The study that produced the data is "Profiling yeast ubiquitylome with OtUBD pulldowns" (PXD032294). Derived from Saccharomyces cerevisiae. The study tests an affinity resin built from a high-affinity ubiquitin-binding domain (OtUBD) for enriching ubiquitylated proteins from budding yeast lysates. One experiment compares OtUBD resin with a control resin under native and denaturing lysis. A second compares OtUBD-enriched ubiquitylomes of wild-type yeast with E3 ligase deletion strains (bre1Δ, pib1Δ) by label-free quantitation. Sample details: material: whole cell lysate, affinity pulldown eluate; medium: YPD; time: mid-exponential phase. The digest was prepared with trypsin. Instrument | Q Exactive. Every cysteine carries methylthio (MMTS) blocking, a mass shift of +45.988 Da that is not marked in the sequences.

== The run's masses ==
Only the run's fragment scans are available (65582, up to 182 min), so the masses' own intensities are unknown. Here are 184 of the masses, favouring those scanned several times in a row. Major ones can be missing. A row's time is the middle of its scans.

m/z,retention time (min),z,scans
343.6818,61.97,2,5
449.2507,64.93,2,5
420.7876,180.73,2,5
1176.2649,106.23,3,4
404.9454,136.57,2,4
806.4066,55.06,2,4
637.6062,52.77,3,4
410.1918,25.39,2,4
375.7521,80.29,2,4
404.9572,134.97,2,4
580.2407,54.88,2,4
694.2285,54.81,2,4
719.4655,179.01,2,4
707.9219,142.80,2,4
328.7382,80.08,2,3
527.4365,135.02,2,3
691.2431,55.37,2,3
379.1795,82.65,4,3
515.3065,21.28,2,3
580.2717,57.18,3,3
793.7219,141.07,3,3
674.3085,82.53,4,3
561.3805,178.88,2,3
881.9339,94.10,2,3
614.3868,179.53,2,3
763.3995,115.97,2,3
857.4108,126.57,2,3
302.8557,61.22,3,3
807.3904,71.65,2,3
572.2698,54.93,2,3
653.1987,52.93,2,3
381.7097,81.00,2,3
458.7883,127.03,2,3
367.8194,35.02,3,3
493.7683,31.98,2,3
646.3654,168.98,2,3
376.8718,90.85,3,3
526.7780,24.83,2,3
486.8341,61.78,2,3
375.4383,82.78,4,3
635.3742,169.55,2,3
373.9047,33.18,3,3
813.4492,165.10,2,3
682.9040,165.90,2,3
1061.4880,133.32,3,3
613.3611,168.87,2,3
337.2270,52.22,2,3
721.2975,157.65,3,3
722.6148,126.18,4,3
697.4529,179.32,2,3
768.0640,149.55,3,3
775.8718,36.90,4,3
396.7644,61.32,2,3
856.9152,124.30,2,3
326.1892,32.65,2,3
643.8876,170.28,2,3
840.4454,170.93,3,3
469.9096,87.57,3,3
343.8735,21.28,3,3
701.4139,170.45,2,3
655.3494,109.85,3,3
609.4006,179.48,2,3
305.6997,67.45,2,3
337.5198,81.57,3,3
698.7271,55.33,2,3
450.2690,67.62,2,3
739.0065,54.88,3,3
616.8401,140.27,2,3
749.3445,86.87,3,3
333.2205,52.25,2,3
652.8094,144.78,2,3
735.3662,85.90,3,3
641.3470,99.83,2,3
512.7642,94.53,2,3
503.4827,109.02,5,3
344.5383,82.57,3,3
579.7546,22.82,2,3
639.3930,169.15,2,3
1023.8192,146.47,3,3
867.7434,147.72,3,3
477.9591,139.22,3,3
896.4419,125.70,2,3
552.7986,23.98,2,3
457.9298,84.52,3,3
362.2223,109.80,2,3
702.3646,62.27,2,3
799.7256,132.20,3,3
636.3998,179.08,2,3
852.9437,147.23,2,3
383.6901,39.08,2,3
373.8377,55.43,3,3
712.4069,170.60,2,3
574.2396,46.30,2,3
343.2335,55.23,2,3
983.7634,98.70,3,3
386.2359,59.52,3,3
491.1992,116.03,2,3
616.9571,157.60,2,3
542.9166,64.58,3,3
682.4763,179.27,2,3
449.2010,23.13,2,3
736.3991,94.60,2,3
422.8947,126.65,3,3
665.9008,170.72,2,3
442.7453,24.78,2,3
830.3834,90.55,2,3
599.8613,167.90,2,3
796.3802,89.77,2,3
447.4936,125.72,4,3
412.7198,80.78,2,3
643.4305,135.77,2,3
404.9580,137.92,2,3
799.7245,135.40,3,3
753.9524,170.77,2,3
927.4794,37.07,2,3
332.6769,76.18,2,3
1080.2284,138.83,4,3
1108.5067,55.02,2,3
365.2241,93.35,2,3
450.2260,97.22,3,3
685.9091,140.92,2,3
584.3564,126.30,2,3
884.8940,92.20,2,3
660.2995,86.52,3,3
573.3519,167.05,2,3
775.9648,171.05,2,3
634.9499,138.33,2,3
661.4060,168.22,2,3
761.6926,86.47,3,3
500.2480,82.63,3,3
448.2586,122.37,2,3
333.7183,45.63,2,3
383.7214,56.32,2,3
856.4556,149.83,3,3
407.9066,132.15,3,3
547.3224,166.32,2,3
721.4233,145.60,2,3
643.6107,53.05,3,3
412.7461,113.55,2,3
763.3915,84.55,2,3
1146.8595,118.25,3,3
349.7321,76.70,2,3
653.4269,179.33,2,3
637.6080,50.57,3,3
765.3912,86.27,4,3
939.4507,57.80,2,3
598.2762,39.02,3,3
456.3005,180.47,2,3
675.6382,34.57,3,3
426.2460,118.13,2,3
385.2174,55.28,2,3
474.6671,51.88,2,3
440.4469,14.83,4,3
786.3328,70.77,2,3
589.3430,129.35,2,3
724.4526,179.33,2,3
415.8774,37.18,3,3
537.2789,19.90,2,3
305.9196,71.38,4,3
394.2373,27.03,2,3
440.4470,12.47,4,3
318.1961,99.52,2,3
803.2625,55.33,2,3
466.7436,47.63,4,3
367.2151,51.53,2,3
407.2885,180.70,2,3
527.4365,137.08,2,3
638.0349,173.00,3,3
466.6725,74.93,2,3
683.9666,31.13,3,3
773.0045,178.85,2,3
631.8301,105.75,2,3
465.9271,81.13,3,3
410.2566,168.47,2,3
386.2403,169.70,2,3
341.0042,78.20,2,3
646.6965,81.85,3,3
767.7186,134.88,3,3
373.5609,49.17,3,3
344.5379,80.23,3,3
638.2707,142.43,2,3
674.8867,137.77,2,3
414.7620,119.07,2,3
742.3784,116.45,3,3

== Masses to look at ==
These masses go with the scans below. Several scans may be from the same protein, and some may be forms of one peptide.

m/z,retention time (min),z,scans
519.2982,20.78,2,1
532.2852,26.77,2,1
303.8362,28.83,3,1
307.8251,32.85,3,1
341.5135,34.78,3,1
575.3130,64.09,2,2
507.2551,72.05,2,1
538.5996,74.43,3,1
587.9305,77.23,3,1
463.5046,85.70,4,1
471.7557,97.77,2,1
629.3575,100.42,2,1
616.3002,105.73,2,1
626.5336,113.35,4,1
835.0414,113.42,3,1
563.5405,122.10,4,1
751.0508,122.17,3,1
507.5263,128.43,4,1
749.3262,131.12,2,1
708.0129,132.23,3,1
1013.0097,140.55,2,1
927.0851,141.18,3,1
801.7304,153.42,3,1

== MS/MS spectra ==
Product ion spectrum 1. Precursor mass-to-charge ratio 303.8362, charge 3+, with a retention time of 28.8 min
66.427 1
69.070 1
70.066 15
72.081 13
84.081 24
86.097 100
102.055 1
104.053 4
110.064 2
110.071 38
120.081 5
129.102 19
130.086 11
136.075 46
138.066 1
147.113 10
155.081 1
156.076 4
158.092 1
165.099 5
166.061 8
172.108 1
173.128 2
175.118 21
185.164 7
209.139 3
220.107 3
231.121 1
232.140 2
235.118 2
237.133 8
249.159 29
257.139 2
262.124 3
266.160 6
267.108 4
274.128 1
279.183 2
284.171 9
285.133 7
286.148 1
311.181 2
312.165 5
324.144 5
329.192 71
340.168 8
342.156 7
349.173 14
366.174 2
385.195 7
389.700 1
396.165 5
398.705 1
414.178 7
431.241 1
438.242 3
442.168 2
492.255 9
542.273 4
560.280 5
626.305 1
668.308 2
Ranked matches: {"LVHEFHK": 0.99}
Assigned peaks:
* 72.08 = immonium V
* 84.08 = immonium K-NH3
* 86.10 = immonium L/I
* 102.06 = immonium E
* 110.07 = immonium H
* 120.08 = immonium F
* 129.10 = y1-H2O
* 130.09 = y1-NH3
* 147.11 = y1
* 185.16 = a2
* 266.16 = y2-H2O
* 284.17 = y2
* 340.17 = y5-H2O 2+
* 349.17 = y5 2+
* 366.17 = VHE internal
* 389.70 = y6-H2O 2+
* 396.17 = HEF-H2O internal
* 398.71 = y6 2+
* 414.18 = HEF internal
* 431.24 = y3
* 542.27 = y4-H2O
* 560.28 = y4

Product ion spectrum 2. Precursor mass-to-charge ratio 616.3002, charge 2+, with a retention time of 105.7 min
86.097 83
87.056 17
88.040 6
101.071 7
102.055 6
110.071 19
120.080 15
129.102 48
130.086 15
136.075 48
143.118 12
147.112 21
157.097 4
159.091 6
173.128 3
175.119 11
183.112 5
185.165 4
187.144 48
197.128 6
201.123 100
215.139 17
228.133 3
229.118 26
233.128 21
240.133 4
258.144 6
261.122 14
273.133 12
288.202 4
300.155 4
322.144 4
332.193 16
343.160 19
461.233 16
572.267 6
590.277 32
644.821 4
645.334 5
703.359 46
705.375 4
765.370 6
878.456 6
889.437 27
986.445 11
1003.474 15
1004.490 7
Ranked matches: {"DLNWLEEGQK": 0.99}
Assigned peaks:
* 86.10 = immonium L/I
* 87.06 = immonium N
* 88.04 = a1
* 101.07 = immonium Q
* 102.06 = immonium E
* 129.10 = y1-H2O
* 130.09 = y1-NH3
* 147.11 = y1
* 159.09 = immonium W
* 201.12 = a2
* 228.13 = LN internal
* 229.12 = b2
* 258.14 = y2-NH3
* 332.19 = y3
* 343.16 = b3
* 461.23 = y4
* 572.27 = y5-H2O
* 590.28 = y5
* 703.36 = y6
* 889.44 = y7
* 986.45 = y8-NH3
* 1003.47 = y8

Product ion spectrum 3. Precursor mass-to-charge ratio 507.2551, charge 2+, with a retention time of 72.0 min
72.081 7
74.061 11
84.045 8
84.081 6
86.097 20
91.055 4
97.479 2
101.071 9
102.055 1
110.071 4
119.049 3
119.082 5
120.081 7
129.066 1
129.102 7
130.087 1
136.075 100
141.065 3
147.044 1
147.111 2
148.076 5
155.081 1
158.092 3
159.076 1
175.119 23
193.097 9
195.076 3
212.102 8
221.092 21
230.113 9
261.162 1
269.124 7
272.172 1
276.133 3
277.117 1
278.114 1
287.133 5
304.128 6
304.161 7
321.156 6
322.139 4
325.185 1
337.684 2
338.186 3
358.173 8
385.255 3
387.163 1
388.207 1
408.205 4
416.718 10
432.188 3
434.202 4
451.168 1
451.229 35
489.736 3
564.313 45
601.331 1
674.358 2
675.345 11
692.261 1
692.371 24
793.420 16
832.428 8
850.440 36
Ranked matches: {"YGTQIFER": 0.99}
Assigned peaks:
* 74.06 = immonium T
* 84.05 = immonium E-H2O
* 86.10 = immonium L/I
* 101.07 = immonium Q
* 102.06 = immonium E
* 120.08 = immonium F
* 136.08 = immonium Y
* 141.07 = GT-H2O internal
* 158.09 = y1-NH3
* 159.08 = GT internal
* 175.12 = y1
* 193.10 = a2
* 212.10 = TQ-H2O internal
* 221.09 = b2
* 230.11 = TQ internal
* 277.12 = FE internal
* 287.13 = y2-NH3
* 304.13 = b3-H2O
* 304.16 = y2
* 322.14 = b3
* 337.68 = y5-H2O 2+
* 388.21 = y6-H2O 2+
* 416.72 = y7-H2O 2+
* 432.19 = b4-H2O
* 434.20 = y3-NH3
* 451.23 = y3
* 564.31 = y4
* 674.36 = y5-H2O
* 675.35 = y5-NH3
* 692.37 = y5
* 793.42 = y6
* 832.43 = y7-H2O
* 850.44 = y7

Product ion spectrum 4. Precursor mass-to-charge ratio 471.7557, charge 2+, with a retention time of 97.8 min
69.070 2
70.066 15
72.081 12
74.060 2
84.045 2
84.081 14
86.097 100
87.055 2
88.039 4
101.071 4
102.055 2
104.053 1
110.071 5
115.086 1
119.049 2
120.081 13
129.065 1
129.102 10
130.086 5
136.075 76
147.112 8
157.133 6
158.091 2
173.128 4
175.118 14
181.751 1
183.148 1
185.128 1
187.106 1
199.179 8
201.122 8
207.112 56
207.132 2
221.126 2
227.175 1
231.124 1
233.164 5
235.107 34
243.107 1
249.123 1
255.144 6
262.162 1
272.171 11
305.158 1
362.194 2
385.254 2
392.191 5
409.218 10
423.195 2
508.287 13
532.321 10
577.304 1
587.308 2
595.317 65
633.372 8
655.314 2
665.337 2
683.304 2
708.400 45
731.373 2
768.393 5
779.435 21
Ranked matches: {"YAISVSFR": 0.99}
Assigned peaks:
* 72.08 = immonium V
* 86.10 = immonium L/I
* 120.08 = immonium F
* 136.08 = immonium Y
* 157.13 = AI-CO internal
* 158.09 = y1-NH3
* 173.13 = IS-CO internal
* 175.12 = y1
* 185.13 = AI internal
* 187.11 = SV internal
* 201.12 = IS internal
* 207.11 = a2
* 235.11 = b2
* 305.16 = y2-NH3
* 392.19 = y3-NH3
* 409.22 = y3
* 508.29 = y4
* 577.30 = y5-H2O
* 595.32 = y5
* 708.40 = y6
* 768.39 = b7
* 779.44 = y7

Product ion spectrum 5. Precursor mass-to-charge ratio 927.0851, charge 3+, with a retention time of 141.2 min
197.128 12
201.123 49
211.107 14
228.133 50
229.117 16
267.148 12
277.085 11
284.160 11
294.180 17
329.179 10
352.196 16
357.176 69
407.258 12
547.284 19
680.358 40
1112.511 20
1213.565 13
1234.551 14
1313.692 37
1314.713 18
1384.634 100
Ranked matches: {"LNTTVENWFYNM(ox)HSETDGSELFK as its M+1 isotope": 0.75, "LNTTVENW(ox)FYNMHSETDGSELFK as its M+1 isotope": 0.15, "none of these": 0.10}
The site of the modification is ambiguous.
Assigned peaks for the leading candidate:
* 211.11 = b2-NH3
* 228.13 = b2
* 294.18 = y2
* 329.18 = b3
* 407.26 = y3
* 680.36 = y6
* 1112.51 = y10

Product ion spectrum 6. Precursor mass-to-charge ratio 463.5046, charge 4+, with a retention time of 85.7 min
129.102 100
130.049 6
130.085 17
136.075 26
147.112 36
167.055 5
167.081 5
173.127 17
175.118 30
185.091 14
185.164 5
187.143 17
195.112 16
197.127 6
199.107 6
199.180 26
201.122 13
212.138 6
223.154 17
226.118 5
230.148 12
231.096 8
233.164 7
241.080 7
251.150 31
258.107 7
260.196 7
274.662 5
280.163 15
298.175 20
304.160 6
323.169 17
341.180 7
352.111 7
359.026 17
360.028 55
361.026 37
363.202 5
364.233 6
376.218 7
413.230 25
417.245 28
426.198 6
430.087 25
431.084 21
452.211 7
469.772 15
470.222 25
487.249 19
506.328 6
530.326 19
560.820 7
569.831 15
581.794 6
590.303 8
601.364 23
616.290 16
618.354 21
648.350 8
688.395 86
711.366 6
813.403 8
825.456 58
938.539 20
Ranked matches: {"KTEQEPSLLHSAIIER": 0.99}
Assigned peaks:
* 175.12 = y1
* 212.14 = b2-H2O
* 230.15 = b2
* 280.16 = PSL-H2O internal
* 298.18 = PSL internal
* 304.16 = y2
* 341.18 = b3-H2O
* 364.23 = LLH internal
* 413.23 = y7 2+
* 417.25 = y3
* 469.77 = y8 2+
* 470.22 = b4-NH3
* 487.25 = b4
* 530.33 = y4
* 560.82 = y10-H2O 2+
* 569.83 = y10 2+
* 601.36 = y5
* 616.29 = b5
* 618.35 = y11 2+
* 688.40 = y6
* 825.46 = y7
* 938.54 = y8

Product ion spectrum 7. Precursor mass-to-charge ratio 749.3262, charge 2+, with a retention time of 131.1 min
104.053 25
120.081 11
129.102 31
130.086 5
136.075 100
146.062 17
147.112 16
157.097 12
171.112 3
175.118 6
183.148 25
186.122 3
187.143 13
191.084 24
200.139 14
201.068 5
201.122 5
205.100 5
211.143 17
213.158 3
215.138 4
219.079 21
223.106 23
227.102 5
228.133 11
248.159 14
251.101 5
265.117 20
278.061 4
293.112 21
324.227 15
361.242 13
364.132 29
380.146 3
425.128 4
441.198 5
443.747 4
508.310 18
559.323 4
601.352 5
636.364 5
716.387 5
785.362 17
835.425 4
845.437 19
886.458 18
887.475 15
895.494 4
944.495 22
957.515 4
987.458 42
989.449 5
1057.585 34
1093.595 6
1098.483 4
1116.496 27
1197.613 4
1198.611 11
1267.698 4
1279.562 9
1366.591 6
Ranked matches: {"MSYETTCQFLTK": 0.99}
Assigned peaks:
* 104.05 = immonium M
* 120.08 = immonium F
* 129.10 = y1-H2O
* 130.09 = y1-NH3
* 136.08 = immonium Y
* 147.11 = y1
* 187.14 = LT-CO internal
* 191.08 = a2
* 201.07 = b2-H2O
* 215.14 = LT internal
* 219.08 = b2
* 223.11 = SY-CO internal
* 248.16 = y2
* 251.10 = SY internal
* 265.12 = YE-CO internal
* 278.06 = CQ internal
* 293.11 = YE internal
* 361.24 = y3
* 364.13 = b3-H2O
* 380.15 = SYE internal
* 425.13 = CQF internal
* 508.31 = y4
* 636.36 = y5
* 785.36 = y6
* 987.46 = y8
* 1098.48 = y9-H2O
* 1116.50 = y9
* 1279.56 = y10
* 1366.59 = y11

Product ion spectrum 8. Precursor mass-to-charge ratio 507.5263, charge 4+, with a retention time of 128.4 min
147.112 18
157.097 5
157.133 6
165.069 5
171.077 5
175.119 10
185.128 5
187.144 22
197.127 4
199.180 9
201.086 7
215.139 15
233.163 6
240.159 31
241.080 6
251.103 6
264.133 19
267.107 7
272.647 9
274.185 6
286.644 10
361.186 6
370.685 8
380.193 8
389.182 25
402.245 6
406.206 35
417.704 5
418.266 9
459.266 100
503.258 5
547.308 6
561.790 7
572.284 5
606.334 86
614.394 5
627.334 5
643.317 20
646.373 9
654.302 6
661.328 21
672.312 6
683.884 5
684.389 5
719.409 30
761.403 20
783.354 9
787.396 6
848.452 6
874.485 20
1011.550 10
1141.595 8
Ranked matches: {"KYNPSALIEHLDVESALK": 0.99}
Assigned peaks:
* 147.11 = y1
* 286.64 = b5-H2O 2+
* 380.19 = IEH internal
* 389.18 = b3-NH3
* 406.21 = b3
* 418.27 = y4
* 503.26 = b4
* 547.31 = y5
* 561.79 = y10-H2O 2+
* 572.28 = b5-H2O
* 627.33 = y11 2+
* 643.32 = b6-H2O
* 646.37 = y6
* 661.33 = b6
* 683.88 = y12 2+
* 684.39 = y12 2+ 13C
* 719.41 = y13 2+
* 761.40 = y7
* 874.49 = y8
* 1011.55 = y9

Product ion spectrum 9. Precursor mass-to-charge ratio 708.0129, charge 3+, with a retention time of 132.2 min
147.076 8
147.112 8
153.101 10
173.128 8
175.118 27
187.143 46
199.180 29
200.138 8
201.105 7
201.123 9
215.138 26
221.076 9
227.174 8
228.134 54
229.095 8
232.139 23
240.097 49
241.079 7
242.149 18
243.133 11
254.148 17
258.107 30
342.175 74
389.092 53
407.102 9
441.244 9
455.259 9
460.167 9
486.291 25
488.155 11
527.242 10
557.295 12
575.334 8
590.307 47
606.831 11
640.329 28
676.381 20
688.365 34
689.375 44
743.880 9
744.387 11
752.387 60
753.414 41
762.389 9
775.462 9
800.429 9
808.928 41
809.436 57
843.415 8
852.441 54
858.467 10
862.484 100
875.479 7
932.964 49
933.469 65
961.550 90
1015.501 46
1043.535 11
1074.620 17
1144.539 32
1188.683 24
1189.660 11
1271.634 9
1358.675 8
Ranked matches: {"EQCVLQYVFHSRPNLSR": 0.99}
Assigned peaks:
* 175.12 = y1
* 240.10 = b2-H2O
* 241.08 = b2-NH3
* 258.11 = b2
* 389.09 = b3-H2O
* 407.10 = b3
* 488.16 = b4-H2O
* 557.30 = y9 2+
* 606.83 = y10 2+
* 688.37 = y11 2+
* 743.88 = y12-NH3 2+
* 744.39 = y12-NH3 2+ 13C
* 752.39 = y12 2+
* 800.43 = y13-NH3 2+
* 808.93 = y13 2+
* 809.44 = y13 2+ 13C
* 858.47 = y14 2+
* 932.96 = y15 2+
* 933.47 = y15 2+ 13C
* 1358.68 = y11-NH3

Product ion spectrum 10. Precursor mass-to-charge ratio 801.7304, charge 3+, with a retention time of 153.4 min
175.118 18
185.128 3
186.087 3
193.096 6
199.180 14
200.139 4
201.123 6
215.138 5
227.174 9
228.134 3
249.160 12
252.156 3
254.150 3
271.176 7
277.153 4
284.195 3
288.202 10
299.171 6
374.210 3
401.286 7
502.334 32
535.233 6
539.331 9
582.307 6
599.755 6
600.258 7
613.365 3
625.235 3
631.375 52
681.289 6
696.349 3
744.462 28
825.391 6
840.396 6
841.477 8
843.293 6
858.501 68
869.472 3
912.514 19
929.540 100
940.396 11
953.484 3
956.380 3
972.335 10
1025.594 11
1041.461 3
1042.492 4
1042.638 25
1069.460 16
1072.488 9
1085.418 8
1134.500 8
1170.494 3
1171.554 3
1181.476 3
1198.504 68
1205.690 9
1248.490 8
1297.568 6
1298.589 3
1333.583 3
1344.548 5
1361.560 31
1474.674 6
Ranked matches: {"IIM(ox)AHNEDEEYLANLETILR": 0.99}
Assigned peaks:
* 175.12 = y1
* 185.13 = LA internal
* 186.09 = AN internal
* 199.18 = a2
* 200.14 = NL-CO internal
* 215.14 = TI internal
* 227.17 = b2
* 228.13 = NL internal
* 249.16 = YL-CO internal
* 271.18 = y2-NH3
* 277.15 = YL internal
* 288.20 = y2
* 299.17 = LAN internal
* 374.21 = b3
* 401.29 = y3
* 502.33 = y4
* 535.23 = b9 2+
* 582.31 = b5
* 599.76 = b10 2+
* 600.26 = b10 2+ 13C
* 613.37 = y5-H2O
* 631.38 = y5
* 681.29 = b11 2+
* 696.35 = b6
* 744.46 = y6
* 825.39 = b7
* 841.48 = y7-NH3
* 858.50 = y7
* 912.51 = y8-NH3
* 929.54 = y8
* 1025.59 = y9-NH3
* 1041.46 = a9
* 1069.46 = b9
* 1134.50 = b10-CH4SO
* 1181.48 = b10-NH3
* 1198.50 = b10
* 1205.69 = y10
* 1297.57 = b11-CH4SO
* 1344.55 = b11-NH3
* 1361.56 = b11

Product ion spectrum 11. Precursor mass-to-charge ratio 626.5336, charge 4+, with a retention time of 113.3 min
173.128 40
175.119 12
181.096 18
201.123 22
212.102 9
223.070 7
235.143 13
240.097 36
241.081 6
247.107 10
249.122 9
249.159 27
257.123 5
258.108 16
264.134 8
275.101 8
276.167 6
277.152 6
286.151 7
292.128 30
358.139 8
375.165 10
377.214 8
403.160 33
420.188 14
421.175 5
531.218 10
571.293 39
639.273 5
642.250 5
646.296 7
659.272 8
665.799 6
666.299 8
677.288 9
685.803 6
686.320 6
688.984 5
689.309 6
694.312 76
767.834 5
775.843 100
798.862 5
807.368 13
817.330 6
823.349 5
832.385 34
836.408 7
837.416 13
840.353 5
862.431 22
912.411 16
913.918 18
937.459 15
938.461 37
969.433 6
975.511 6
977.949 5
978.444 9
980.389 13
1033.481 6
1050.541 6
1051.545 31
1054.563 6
Ranked matches: {"EQYQQYIYGCIRPEDGHTTR": 0.99}
Assigned peaks:
* 175.12 = y1
* 240.10 = b2-H2O
* 241.08 = b2-NH3
* 249.16 = YI-CO internal
* 257.12 = QQ internal
* 258.11 = b2
* 264.13 = QY-CO internal
* 276.17 = y2
* 277.15 = YI internal
* 286.15 = y5 2+
* 292.13 = QY internal
* 377.21 = y3
* 403.16 = b3-H2O
* 420.19 = QYQ internal
* 421.18 = b3
* 531.22 = b4-H2O
* 571.29 = y5
* 659.27 = b5-H2O
* 665.80 = y11 2+
* 666.30 = y11 2+ 13C
* 677.29 = b5
* 685.80 = y12-NH3 2+
* 686.32 = y6
* 694.31 = y12 2+
* 775.84 = y13 2+
* 832.39 = y14 2+
* 840.35 = b6
* 912.41 = y8
* 913.92 = y15 2+
* 969.43 = y16-NH3 2+
* 977.95 = y16 2+
* 978.44 = y16 2+ 13C

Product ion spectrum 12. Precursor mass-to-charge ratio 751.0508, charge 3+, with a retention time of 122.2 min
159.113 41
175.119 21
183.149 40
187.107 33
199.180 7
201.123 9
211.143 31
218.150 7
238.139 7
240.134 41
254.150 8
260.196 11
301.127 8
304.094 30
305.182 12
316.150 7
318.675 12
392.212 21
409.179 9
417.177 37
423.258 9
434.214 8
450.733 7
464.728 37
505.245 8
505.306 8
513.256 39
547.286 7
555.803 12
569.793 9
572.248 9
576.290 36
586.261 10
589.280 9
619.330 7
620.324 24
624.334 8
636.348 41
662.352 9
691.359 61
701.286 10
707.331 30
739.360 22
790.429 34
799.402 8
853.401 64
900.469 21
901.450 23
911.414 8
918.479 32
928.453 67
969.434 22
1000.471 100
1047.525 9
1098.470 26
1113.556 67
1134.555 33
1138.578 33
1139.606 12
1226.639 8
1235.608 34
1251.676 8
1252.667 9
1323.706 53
Ranked matches: {"KVDGVHYEPLLFNDNSYLK": 0.99}
Assigned peaks:
* 211.14 = b2-NH3
* 260.20 = y2
* 301.13 = HY internal
* 318.68 = b6 2+
* 409.18 = DGVH internal
* 423.26 = y3
* 464.73 = b8 2+
* 513.26 = b9 2+
* 569.79 = b10 2+
* 619.33 = b6-NH3
* 624.33 = y5
* 636.35 = b6
* 662.35 = y11 2+
* 691.36 = b12-NH3 2+
* 739.36 = y6
* 799.40 = b7
* 853.40 = y7
* 911.41 = b8-NH3
* 928.45 = b8
* 1000.47 = y8
* 1113.56 = y9
* 1138.58 = b10
* 1226.64 = y10
* 1251.68 = b11
* 1323.71 = y11

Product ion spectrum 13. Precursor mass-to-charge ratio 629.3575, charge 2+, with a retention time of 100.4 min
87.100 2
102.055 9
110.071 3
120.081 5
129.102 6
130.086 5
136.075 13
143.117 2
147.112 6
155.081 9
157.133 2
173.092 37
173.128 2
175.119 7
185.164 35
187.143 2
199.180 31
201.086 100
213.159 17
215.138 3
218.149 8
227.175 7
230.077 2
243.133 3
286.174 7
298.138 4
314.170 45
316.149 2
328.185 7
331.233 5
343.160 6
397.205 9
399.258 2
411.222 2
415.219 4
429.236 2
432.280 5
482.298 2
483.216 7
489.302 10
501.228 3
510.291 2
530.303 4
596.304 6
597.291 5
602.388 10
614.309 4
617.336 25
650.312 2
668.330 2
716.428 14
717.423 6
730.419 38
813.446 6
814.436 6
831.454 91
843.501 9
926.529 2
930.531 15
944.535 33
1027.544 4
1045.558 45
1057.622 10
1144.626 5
Ranked matches: {"IVDSILSQNLR": 0.90}
Assigned peaks:
* 175.12 = y1
* 185.16 = a2
* 213.16 = b2
* 298.14 = DSI-H2O internal
* 316.15 = DSI internal
* 328.19 = b3
* 397.21 = b4-H2O
* 415.22 = b4
* 429.24 = DSIL internal
* 510.29 = b5-H2O
* 530.30 = y4
* 617.34 = y5
* 730.42 = y6
* 843.50 = y7
* 930.53 = y8
* 1027.54 = y9-H2O
* 1045.56 = y9
* 1144.63 = y10

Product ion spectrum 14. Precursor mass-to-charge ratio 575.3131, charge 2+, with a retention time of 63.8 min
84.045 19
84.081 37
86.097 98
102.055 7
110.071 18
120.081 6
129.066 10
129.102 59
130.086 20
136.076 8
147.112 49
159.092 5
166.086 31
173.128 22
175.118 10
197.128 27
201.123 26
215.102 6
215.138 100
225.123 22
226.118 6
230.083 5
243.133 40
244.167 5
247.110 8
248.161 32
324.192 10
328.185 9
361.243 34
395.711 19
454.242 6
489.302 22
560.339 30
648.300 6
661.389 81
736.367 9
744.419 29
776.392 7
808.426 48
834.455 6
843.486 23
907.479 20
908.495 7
Ranked matches: {"EIVM(ox)TASAAIK": 0.99}
Assigned peaks:
* 84.05 = immonium E-H2O
* 84.08 = immonium K-NH3
* 86.10 = immonium L/I
* 102.06 = a1
* 129.10 = y1-H2O
* 130.09 = y1-NH3
* 147.11 = y1
* 215.14 = a2
* 225.12 = b2-H2O
* 243.13 = b2
* 247.11 = VM(ox) internal
* 324.19 = b3-H2O
* 395.71 = y8-H2O 2+
* 454.24 = y9 2+
* 489.30 = y5
* 560.34 = y6
* 661.39 = y7
* 744.42 = y8-CH4SO
* 808.43 = y8
* 843.49 = y9-CH4SO
* 907.48 = y9

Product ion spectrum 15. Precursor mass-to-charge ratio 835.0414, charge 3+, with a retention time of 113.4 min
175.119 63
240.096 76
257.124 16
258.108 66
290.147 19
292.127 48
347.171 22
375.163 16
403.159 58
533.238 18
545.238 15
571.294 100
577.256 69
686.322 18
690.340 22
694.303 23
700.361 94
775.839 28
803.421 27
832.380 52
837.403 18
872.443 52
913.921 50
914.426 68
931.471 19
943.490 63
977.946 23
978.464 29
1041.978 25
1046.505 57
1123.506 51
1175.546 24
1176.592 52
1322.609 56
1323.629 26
Same neutral mass as scan 11, in a different charge state and at about the same time. Recurring here: scan 11's y1, y5, y6, y12 2+, y13 2+, y14 2+, y15 2+ and y16 2+.
Ranked matches: {"EQYQQYIYGCIRPEDGHTTR": 0.99}
Assigned peaks:
* 175.12 = y1
* 240.10 = b2-H2O
* 257.12 = QQ internal
* 258.11 = b2
* 292.13 = QY internal
* 403.16 = b3-H2O
* 571.29 = y5
* 686.32 = y6
* 694.30 = y12 2+
* 775.84 = y13 2+
* 832.38 = y14 2+
* 913.92 = y15 2+
* 914.43 = y15 2+ 13C
* 977.95 = y16 2+
* 1041.98 = y17 2+
* 1123.51 = y18 2+

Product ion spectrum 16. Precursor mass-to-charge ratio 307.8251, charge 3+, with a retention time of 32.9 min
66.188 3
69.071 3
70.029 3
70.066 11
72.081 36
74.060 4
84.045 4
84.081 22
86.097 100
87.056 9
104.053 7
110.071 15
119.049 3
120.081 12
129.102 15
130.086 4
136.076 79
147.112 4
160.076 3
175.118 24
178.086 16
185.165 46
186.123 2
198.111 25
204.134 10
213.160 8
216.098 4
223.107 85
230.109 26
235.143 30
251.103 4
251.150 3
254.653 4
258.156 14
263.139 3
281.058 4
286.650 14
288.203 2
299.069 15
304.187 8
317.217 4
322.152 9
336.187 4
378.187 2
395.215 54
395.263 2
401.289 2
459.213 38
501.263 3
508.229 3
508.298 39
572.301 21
Ranked matches: {"SYVIHM(ox)R": 0.99}
Assigned peaks:
* 72.08 = immonium V
* 86.10 = immonium L/I
* 104.05 = immonium M
* 110.07 = immonium H
* 136.08 = immonium Y
* 175.12 = y1
* 185.17 = VI-CO internal
* 198.11 = y3-CH4SO 2+
* 213.16 = VI internal
* 223.11 = a2
* 230.11 = y3 2+
* 235.14 = YV-CO internal
* 251.10 = b2
* 251.15 = IH internal
* 254.65 = y4-CH4SO 2+
* 258.16 = y2-CH4SO
* 263.14 = YV internal
* 286.65 = y4 2+
* 304.19 = y5-CH4SO 2+
* 322.15 = y2
* 336.19 = y5 2+
* 395.22 = y3-CH4SO
* 459.21 = y3
* 508.30 = y4-CH4SO
* 572.30 = y4

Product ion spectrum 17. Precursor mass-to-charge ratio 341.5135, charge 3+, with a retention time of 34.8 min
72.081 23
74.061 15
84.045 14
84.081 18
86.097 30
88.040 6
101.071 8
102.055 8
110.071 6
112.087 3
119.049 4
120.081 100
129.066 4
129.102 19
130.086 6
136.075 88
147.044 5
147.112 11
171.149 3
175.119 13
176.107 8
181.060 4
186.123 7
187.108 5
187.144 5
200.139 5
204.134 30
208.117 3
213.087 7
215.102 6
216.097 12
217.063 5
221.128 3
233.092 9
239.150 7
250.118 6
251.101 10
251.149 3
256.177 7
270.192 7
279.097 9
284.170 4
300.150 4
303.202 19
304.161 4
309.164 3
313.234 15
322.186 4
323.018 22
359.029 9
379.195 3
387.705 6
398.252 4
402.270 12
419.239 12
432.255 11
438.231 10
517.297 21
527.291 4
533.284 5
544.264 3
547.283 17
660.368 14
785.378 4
Ranked matches: {"FTNLDKER": 0.99}
Assigned peaks:
* 74.06 = immonium T
* 84.05 = immonium E-H2O
* 84.08 = immonium K-NH3
* 86.10 = immonium L/I
* 88.04 = immonium D
* 102.06 = immonium E
* 112.09 = immonium R-NH3
* 120.08 = immonium F
* 175.12 = y1
* 208.12 = y3-NH3 2+
* 221.13 = a2
* 304.16 = y2
* 379.20 = y6-NH3 2+
* 387.71 = y6 2+
* 432.26 = y3
* 438.23 = y7 2+
* 547.28 = y4
* 660.37 = y5

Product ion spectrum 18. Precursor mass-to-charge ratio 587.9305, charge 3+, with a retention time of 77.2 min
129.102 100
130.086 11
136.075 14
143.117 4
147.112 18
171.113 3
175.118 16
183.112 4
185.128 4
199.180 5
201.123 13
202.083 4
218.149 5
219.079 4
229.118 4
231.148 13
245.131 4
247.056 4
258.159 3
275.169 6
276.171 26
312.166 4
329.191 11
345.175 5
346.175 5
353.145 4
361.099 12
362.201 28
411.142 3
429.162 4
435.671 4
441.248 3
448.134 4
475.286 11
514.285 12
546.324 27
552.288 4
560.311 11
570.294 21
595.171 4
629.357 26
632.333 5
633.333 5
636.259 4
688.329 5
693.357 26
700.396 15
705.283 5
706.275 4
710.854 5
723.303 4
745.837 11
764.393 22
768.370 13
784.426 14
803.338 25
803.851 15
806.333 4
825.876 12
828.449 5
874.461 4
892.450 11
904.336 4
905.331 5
Ranked matches: {"KFPCNSM(ox)QAM(ox)ALSGAK": 0.99}
Assigned peaks:
* 129.10 = y1-H2O
* 130.09 = y1-NH3
* 147.11 = y1
* 201.12 = y2-NH3
* 218.15 = y2
* 258.16 = b2-H2O
* 275.17 = y3
* 276.17 = b2
* 345.18 = y4-NH3
* 353.15 = b6-H2O 2+
* 361.10 = PCN internal
* 362.20 = y4
* 435.67 = b7 2+
* 448.13 = PCNS internal
* 475.29 = y5
* 546.32 = y6
* 629.36 = y7-CH4SO
* 636.26 = b5
* 693.36 = y7
* 700.40 = y8-CH4SO
* 705.28 = b6-H2O
* 706.28 = b6-NH3
* 723.30 = b6
* 764.39 = y8
* 806.33 = b7-CH4SO
* 828.45 = y9-CH4SO
* 892.45 = y9

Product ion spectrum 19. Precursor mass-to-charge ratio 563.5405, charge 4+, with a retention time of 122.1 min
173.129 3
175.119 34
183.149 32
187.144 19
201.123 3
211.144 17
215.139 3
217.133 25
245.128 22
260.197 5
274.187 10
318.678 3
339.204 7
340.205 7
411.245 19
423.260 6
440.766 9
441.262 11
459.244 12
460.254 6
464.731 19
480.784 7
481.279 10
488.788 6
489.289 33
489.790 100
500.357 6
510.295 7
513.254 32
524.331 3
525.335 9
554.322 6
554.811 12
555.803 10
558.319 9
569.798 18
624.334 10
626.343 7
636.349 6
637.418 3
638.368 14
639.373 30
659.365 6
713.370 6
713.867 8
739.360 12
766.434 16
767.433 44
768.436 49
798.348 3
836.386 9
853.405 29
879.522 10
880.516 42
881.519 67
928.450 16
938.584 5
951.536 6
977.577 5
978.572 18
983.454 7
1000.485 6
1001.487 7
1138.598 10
The same neutral mass as scan 12, at another charge and at about the same time. Shared peaks include scan 12's b10, b10 2+, y2, y3, y5, y6, y7 and y8.
Ranked matches: {"KVDGVHYEPLLFNDNSYLK": 0.99}
Assigned peaks:
* 211.14 = b2-NH3
* 260.20 = y2
* 318.68 = b6 2+
* 423.26 = y3
* 464.73 = b8 2+
* 481.28 = b5-H2O
* 510.30 = y4
* 513.25 = b9 2+
* 569.80 = b10 2+
* 624.33 = y5
* 626.34 = b11 2+
* 636.35 = b6
* 739.36 = y6
* 836.39 = y7-NH3
* 853.41 = y7
* 928.45 = b8
* 983.45 = y8-NH3
* 1000.49 = y8
* 1001.49 = y8 13C
* 1138.60 = b10

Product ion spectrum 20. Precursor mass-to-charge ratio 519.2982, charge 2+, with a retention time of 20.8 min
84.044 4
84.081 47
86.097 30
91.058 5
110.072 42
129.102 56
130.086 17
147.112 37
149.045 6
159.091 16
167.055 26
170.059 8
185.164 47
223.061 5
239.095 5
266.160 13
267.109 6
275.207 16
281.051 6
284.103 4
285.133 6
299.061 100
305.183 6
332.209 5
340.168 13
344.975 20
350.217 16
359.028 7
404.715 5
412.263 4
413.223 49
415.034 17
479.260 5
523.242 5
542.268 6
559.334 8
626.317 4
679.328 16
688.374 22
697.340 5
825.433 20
Against scan 1, the neutral mass is about 128.10 Da heavier. The peaks in common include that scan's y1. Moved by the same mass, divided by the ion's charge: scan 1's y2 to 412.26 (y3 here), y3 to 559.33 (y4 here), y4 to 688.37 (y5 here), y5 2+ to 413.22 (y6 2+ here).
Ranked matches: {"LVHEFHKK": 0.99}
Assigned peaks:
* 84.04 = immonium E-H2O
* 84.08 = immonium K-NH3
* 86.10 = immonium L/I
* 110.07 = immonium H
* 129.10 = y1-H2O
* 130.09 = y1-NH3
* 147.11 = y1
* 185.16 = a2
* 266.16 = HK internal
* 267.11 = HE internal
* 275.21 = y2
* 285.13 = FH internal
* 332.21 = b3-H2O
* 350.22 = b3
* 412.26 = y3
* 413.22 = y6 2+
* 479.26 = b4
* 542.27 = EFHK internal
* 559.33 = y4
* 688.37 = y5
* 825.43 = y6

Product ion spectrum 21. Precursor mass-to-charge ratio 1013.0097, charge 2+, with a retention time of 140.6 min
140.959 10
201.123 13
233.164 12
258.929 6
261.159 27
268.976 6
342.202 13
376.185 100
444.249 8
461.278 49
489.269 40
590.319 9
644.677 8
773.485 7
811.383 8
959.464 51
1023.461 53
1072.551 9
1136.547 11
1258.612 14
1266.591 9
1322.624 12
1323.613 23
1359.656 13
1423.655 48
Ranked matches: {"FLDIITGELPDSM(ox)TTVEK": 0.90}
Assigned peaks:
* 201.12 = TV internal
* 233.16 = a2
* 261.16 = b2
* 342.20 = LDI internal
* 376.19 = b3
* 489.27 = b4
* 811.38 = y7
* 959.46 = y9-CH4SO
* 1023.46 = y9
* 1072.55 = y10-CH4SO
* 1136.55 = y10
* 1258.61 = y12-CH4SO
* 1359.66 = y13-CH4SO
* 1423.66 = y13

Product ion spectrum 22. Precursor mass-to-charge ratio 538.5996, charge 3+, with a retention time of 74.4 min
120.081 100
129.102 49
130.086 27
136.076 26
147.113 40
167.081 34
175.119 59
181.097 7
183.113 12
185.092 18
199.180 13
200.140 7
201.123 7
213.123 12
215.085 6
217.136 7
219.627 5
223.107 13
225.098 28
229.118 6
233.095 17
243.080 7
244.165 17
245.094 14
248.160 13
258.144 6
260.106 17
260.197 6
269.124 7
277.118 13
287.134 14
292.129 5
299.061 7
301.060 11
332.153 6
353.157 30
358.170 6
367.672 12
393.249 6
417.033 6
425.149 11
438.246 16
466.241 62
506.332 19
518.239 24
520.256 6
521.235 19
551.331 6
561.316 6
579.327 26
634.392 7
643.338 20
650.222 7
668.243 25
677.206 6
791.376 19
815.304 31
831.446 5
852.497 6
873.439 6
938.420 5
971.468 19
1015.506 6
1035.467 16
Ranked matches: {"HSQILPM(ox)DDSDVIK": 0.99}
Assigned peaks:
* 129.10 = y1-H2O
* 130.09 = y1-NH3
* 147.11 = y1
* 225.10 = b2
* 260.20 = y2
* 353.16 = b3
* 438.25 = a4
* 466.24 = b4
* 518.24 = y9 2+
* 551.33 = a5
* 579.33 = b5
* 677.21 = PM(ox)DDSD internal
* 791.38 = y7
* 938.42 = y8
* 971.47 = y9-CH4SO
* 1035.47 = y9

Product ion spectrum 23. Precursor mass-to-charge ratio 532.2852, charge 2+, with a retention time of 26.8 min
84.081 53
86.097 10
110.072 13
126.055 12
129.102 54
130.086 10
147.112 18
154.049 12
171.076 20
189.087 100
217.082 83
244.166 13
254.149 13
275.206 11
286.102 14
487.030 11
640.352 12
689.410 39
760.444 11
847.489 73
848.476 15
Ranked matches: {"SESATAEIKK": 0.99}
Assigned peaks:
* 84.08 = immonium K-NH3
* 86.10 = immonium L/I
* 129.10 = y1-H2O
* 130.09 = y1-NH3
* 147.11 = y1
* 189.09 = a2
* 217.08 = b2
* 275.21 = y2
* 286.10 = b3-H2O
* 689.41 = y6
* 760.44 = y7
* 847.49 = y8

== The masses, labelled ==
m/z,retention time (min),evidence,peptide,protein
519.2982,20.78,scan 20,LVHEFHKK,RPA190
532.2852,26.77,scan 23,SESATAEIKK,MSS4
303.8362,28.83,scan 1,LVHEFHK,RPA190
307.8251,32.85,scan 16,SYVIHM(ox)R,RPA190
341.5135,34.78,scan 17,FTNLDKER,MSS4
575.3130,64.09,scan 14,EIVM(ox)TASAAIK,RPA190
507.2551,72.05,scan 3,YGTQIFER,NUP120
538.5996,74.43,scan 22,HSQILPM(ox)DDSDVIK,MSS4
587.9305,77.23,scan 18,KFPCNSM(ox)QAM(ox)ALSGAK,RPA190
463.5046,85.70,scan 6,KTEQEPSLLHSAIIER,MSS4
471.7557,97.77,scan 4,YAISVSFR,RPA190
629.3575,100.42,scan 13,IVDSILSQNLR,NUP120
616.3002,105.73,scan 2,DLNWLEEGQK,MSS4
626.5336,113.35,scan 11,EQYQQYIYGCIRPEDGHTTR,RPA190
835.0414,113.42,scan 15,EQYQQYIYGCIRPEDGHTTR,RPA190
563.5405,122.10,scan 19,KVDGVHYEPLLFNDNSYLK,NUP120
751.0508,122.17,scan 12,KVDGVHYEPLLFNDNSYLK,NUP120
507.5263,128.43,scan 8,KYNPSALIEHLDVESALK,RPA190
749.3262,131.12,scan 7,MSYETTCQFLTK,RPA190
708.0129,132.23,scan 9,EQCVLQYVFHSRPNLSR,RPA190
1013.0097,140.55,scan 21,FLDIITGELPDSM(ox)TTVEK,NUP120
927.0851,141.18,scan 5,LNTTVENWFYNM(ox)HSETDGSELFK as its M+1 isotope (site uncertain),NUP120
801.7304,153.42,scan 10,IIM(ox)AHNEDEEYLANLETILR,NUP120

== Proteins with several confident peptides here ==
- Scans 1, 4, 7, 8, 9, 11, 14, 15, 16, 18 and 20: 10 peptides of DNA-directed RNA polymerase I subunit RPA190 (RPA190, P10964). These scans cover residues 219-226, 331-347, 690-709, 919-934, 1079-1096, 1224-1234, 1289-1295, 1573-1580 and 1613-1624 of its 1664 residues.
- Scans 2, 6, 17, 22 and 23: 5 peptides of Phosphatidylinositol 4-phosphate 5-kinase MSS4 (MSS4, P38994). These scans cover residues 23-38, 237-250, 339-348, 578-585 and 598-607 of its 779 residues.
- Scans 3, 5, 10, 12, 13, 19 and 21: 6 peptides of Nucleoporin NUP120 (NUP120, P35729). These scans cover residues 188-206, 415-422, 432-451, 486-508, 532-549 and 944-954 of its 1037 residues.